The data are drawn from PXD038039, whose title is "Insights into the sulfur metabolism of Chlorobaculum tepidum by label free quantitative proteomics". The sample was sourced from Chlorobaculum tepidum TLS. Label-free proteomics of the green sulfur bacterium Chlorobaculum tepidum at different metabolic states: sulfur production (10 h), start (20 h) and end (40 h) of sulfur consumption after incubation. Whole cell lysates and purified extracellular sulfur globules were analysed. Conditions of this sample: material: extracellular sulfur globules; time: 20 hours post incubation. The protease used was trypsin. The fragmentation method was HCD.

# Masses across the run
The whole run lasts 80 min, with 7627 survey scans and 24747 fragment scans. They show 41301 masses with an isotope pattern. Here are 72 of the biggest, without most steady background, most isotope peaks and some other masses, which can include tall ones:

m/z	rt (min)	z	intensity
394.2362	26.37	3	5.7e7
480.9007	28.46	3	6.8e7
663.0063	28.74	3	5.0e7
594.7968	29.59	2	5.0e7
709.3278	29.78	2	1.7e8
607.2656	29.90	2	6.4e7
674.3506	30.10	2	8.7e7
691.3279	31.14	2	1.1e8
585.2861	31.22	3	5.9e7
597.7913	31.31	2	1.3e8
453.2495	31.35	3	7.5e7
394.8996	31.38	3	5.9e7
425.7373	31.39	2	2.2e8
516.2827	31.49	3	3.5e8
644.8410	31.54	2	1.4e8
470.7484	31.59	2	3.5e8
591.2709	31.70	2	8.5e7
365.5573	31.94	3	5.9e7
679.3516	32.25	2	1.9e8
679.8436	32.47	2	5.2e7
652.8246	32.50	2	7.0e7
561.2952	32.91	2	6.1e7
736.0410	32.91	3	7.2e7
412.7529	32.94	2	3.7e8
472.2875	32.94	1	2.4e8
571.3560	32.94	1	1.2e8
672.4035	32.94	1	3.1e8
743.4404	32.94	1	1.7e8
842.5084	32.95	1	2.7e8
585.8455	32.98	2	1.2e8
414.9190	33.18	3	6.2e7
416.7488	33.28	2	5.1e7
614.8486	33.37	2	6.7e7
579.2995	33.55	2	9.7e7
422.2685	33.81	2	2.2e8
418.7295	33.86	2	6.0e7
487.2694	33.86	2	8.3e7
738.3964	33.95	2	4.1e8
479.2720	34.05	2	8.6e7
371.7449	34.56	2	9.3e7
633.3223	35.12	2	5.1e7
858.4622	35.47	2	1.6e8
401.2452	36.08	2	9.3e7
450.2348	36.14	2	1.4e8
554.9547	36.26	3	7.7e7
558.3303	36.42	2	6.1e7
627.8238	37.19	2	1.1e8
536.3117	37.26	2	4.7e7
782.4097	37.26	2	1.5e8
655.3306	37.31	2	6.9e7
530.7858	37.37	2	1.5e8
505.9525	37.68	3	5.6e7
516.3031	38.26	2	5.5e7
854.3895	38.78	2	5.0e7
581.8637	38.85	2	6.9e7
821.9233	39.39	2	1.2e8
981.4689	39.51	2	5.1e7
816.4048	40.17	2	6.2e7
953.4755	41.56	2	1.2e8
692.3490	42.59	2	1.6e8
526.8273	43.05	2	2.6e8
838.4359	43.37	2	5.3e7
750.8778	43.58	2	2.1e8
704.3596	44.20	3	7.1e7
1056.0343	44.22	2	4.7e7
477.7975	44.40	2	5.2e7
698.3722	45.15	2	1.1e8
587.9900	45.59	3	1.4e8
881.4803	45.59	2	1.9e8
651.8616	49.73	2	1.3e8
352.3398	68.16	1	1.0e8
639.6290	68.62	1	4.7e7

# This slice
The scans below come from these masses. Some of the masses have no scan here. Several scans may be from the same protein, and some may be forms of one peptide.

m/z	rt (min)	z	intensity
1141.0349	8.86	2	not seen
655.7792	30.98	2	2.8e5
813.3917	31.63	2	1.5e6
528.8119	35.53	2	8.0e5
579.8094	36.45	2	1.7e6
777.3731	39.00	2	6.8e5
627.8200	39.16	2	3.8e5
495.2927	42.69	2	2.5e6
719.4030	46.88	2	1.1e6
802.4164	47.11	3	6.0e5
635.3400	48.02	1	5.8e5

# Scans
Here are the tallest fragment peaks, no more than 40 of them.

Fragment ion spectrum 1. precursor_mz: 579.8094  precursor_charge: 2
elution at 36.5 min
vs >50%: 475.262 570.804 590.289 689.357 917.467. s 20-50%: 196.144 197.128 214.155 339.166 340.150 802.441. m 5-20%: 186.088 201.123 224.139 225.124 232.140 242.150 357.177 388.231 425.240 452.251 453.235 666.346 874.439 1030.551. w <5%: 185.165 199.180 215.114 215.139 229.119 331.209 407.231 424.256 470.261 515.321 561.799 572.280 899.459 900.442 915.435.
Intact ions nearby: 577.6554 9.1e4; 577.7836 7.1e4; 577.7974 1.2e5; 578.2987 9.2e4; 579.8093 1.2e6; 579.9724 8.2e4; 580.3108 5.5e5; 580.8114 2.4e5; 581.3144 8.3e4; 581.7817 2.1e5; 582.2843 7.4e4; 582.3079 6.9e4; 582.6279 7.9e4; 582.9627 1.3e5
Best hit: QLDLVDSGVGR [0.99]
Identified fragments: 232.140 [y2], 331.209 [y3], 388.231 [y4], 475.262 [y5], 590.289 [y6], 689.357 [y7], 802.441 [y8], 917.467 [y9], 1030.551 [y10], 242.150 [b2], 357.177 [b3], 470.261 [b4], 215.114 [y2-NH3], 572.280 [y6-H2O], 899.459 [y9-H2O], 900.442 [y9-NH3], 224.139 [b2-H2O], 225.124 [b2-NH3], 339.166 [b3-H2O], 340.150 [b3-NH3], 452.251 [b4-H2O], 453.235 [b4-NH3], 666.346 [b6-H2O], 214.155 [a2], 570.804 [parent-H2O²⁺], 201.123 [int(LD-CO)], 229.119 [int(LD)]

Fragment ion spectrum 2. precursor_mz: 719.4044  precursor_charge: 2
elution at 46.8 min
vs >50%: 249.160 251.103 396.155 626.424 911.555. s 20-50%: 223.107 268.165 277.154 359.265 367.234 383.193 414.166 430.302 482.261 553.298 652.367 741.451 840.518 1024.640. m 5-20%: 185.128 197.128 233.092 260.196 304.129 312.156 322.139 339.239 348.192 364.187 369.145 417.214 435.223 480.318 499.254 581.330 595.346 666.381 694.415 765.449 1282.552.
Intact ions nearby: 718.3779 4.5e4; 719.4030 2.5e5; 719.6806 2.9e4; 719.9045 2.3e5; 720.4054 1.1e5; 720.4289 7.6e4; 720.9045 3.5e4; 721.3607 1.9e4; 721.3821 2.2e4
Best hit: YSYIAVDPVAVLK [0.99]
Identified fragments: 260.196 [y2], 359.265 [y3], 430.302 [y4], 626.424 [y6], 741.451 [y7], 840.518 [y8], 911.555 [y9], 1024.640 [y10], 251.103 [b2], 414.166 [b3], 233.092 [b2-H2O], 396.155 [b3-H2O], 223.107 [a2], 185.128 [int(IA)], 197.128 [int(PV)], 249.160 [int(YI-CO)], 268.165 [int(PVA)], 277.154 [int(YI)], 312.156 [int(VDP)], 348.192 [int(YIA)], 364.187 [int(SYI)], 367.234 [int(PVAV)], 383.193 [int(AVDP)], 435.223 [int(SYIA)], 480.318 [int(PVAVL)]

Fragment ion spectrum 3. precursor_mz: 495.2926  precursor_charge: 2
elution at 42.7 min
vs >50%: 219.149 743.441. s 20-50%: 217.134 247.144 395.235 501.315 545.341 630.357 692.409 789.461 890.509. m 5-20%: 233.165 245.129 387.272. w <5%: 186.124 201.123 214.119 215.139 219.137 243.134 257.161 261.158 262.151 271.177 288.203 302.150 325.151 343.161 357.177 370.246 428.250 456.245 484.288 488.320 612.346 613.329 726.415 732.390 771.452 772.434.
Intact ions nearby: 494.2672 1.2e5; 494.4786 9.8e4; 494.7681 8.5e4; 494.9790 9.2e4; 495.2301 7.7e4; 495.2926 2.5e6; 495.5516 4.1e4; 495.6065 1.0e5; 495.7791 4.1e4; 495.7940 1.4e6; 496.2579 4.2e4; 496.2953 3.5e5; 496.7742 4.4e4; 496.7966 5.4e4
Best hit: SLPFGTIVR [0.99]
Identified fragments: 387.272 [y3], 488.320 [y4], 545.341 [y5], 692.409 [y6], 789.461 [y7], 395.235 [y7²⁺], 201.123 [b2], 257.161 [y2-NH3], 370.246 [y3-NH3], 771.452 [y7-H2O], 772.434 [y7-NH3], 302.150 [int(PFG)]

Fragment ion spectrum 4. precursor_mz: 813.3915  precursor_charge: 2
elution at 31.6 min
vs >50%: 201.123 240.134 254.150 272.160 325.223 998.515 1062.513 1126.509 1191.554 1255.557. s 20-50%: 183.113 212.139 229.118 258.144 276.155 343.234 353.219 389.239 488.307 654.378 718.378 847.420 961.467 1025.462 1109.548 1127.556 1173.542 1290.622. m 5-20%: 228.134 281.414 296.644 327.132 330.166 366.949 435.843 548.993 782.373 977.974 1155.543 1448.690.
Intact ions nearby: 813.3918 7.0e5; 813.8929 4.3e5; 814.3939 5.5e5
Best hit: IGTVETNEM[Oxidation]M[Oxidation]VIEK [0.99]
Identified fragments: 276.155 [y2], 389.239 [y3], 488.307 [y4], 782.373 [y6], 1025.462 [y8], 1126.509 [y9], 1255.557 [y10], 272.160 [b3], 258.144 [y2-H2O], 718.378 [y6-CH4SO], 847.420 [y7-CH4SO], 961.467 [y8-CH4SO], 1062.513 [y9-CH4SO], 1191.554 [y10-CH4SO], 1290.622 [y11-CH4SO], 1448.690 [y13-CH4SO], 254.150 [b3-H2O], 353.219 [b4-H2O], 1173.542 [b11-CH4SO], 330.166 [int(TVE)]

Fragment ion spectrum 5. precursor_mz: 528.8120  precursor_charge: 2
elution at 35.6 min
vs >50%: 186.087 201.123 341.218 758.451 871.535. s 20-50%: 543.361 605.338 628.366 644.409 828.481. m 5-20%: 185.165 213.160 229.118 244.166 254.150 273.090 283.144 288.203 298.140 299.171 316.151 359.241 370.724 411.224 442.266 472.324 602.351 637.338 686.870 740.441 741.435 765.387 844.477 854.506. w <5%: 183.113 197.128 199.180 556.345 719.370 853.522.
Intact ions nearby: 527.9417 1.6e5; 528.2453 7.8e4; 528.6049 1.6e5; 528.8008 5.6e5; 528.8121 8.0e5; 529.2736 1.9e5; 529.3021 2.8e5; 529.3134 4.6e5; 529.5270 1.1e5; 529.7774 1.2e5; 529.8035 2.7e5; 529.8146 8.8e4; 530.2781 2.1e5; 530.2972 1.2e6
Best hit: GQLNTAIAIR [0.99]
Identified fragments: 288.203 [y2], 359.241 [y3], 472.324 [y4], 543.361 [y5], 644.409 [y6], 758.451 [y7], 871.535 [y8], 186.087 [b2], 299.171 [b3], 740.441 [y7-H2O], 370.724 [y7-H2O²⁺], 853.522 [y8-H2O], 854.506 [y8-NH3]

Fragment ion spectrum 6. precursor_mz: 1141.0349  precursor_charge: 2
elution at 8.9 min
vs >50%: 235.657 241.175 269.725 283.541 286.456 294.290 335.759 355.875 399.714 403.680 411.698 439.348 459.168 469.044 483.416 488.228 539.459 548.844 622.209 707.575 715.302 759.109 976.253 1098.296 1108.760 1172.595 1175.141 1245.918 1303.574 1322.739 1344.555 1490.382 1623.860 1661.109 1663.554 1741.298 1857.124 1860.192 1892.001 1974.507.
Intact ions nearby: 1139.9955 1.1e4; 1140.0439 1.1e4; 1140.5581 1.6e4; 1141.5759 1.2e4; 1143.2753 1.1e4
Best hit: none found

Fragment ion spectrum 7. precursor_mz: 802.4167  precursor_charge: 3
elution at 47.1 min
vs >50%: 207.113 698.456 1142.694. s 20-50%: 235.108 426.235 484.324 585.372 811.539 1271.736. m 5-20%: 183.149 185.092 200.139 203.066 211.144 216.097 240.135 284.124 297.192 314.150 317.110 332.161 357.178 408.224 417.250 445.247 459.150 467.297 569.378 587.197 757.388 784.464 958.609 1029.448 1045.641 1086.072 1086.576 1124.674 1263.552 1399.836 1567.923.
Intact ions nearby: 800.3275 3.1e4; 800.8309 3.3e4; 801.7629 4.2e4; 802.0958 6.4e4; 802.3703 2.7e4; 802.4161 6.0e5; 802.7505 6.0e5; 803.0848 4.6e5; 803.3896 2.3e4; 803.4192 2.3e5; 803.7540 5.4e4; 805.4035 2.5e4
Best hit: SFSDNTADPAKEPSFILTPLVR [0.99]
Identified fragments: 484.324 [y4], 585.372 [y5], 698.456 [y6], 811.539 [y7], 958.609 [y8], 1045.641 [y9], 1142.694 [y10], 1271.736 [y11], 1399.836 [y12], 1567.923 [y14], 784.464 [y14²⁺], 1086.072 [y20²⁺], 235.108 [b2], 1263.552 [b12], 467.297 [y4-NH3], 1124.674 [y10-H2O], 207.113 [a2], 183.149 [int(PL-CO)], 185.092 [int(PS)], 200.139 [int(AK)], 203.066 [int(SD)], 211.144 [int(PL)], 216.097 [int(NT)], 284.124 [int(ADP)], 297.192 [int(PAK)], 314.150 [int(PSF-H2O)], 317.110 [int(SDN)], 332.161 [int(PSF)], 426.235 [int(PAKE)], 445.247 [int(PSFI)], 1086.576 [y20²⁺ 13C]

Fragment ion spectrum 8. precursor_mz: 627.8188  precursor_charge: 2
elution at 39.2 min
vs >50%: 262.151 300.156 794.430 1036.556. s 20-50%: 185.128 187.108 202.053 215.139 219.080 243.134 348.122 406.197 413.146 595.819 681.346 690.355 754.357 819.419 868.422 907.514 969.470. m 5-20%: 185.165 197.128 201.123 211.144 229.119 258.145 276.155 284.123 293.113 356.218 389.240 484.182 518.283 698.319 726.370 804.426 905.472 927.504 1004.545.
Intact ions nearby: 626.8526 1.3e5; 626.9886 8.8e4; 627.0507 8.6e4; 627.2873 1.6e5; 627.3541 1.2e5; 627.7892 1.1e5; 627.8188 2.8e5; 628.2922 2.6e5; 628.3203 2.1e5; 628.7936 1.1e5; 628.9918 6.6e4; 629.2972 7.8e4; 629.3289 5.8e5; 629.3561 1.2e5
Best hit: AM[Oxidation]EIIYELEK [0.99]
Identified fragments: 276.155 [y2], 389.240 [y3], 518.283 [y4], 681.346 [y5], 794.430 [y6], 907.514 [y7], 1036.556 [y8], 219.080 [b2], 348.122 [b3], 258.145 [y2-H2O], 284.123 [b3-CH4SO], 595.819 [parent-CH4SO²⁺], 356.218 [int(EII)], 406.197 [int(IYE)]

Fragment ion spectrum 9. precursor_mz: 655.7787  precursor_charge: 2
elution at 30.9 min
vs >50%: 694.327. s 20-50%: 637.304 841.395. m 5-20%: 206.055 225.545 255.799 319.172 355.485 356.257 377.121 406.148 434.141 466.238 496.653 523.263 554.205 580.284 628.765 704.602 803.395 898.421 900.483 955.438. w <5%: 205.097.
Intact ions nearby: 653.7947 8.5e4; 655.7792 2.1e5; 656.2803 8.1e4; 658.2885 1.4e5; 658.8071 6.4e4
Best hit: none found

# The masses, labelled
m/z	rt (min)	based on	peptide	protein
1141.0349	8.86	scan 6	not assigned	-
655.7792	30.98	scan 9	not assigned	-
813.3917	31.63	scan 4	IGTVETNEM[Oxidation]M[Oxidation]VIEK	trpE
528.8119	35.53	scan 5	GQLNTAIAIR	trpE
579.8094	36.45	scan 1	QLDLVDSGVGR	rlpA-1
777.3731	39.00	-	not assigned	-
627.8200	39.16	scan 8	AM[Oxidation]EIIYELEK	trpE
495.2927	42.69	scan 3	SLPFGTIVR	rlpA-1
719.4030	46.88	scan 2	YSYIAVDPVAVLK	trpE
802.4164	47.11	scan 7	SFSDNTADPAKEPSFILTPLVR	trpE
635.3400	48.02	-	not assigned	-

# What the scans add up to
- Scans 1 and 3: 2 peptides of Probable endolytic peptidoglycan transglycosylase RlpA (rlpA-1, Q8KAS8). These scans cover residues 100-108 and 143-153 of its 160 residues.
- Scans 2, 4, 5, 7 and 8: 5 peptides of Anthranilate synthase component 1 (trpE, Q8KCH3). These scans cover residues 4-25, 61-73, 366-379, 421-430 and 447-456 of its 504 residues.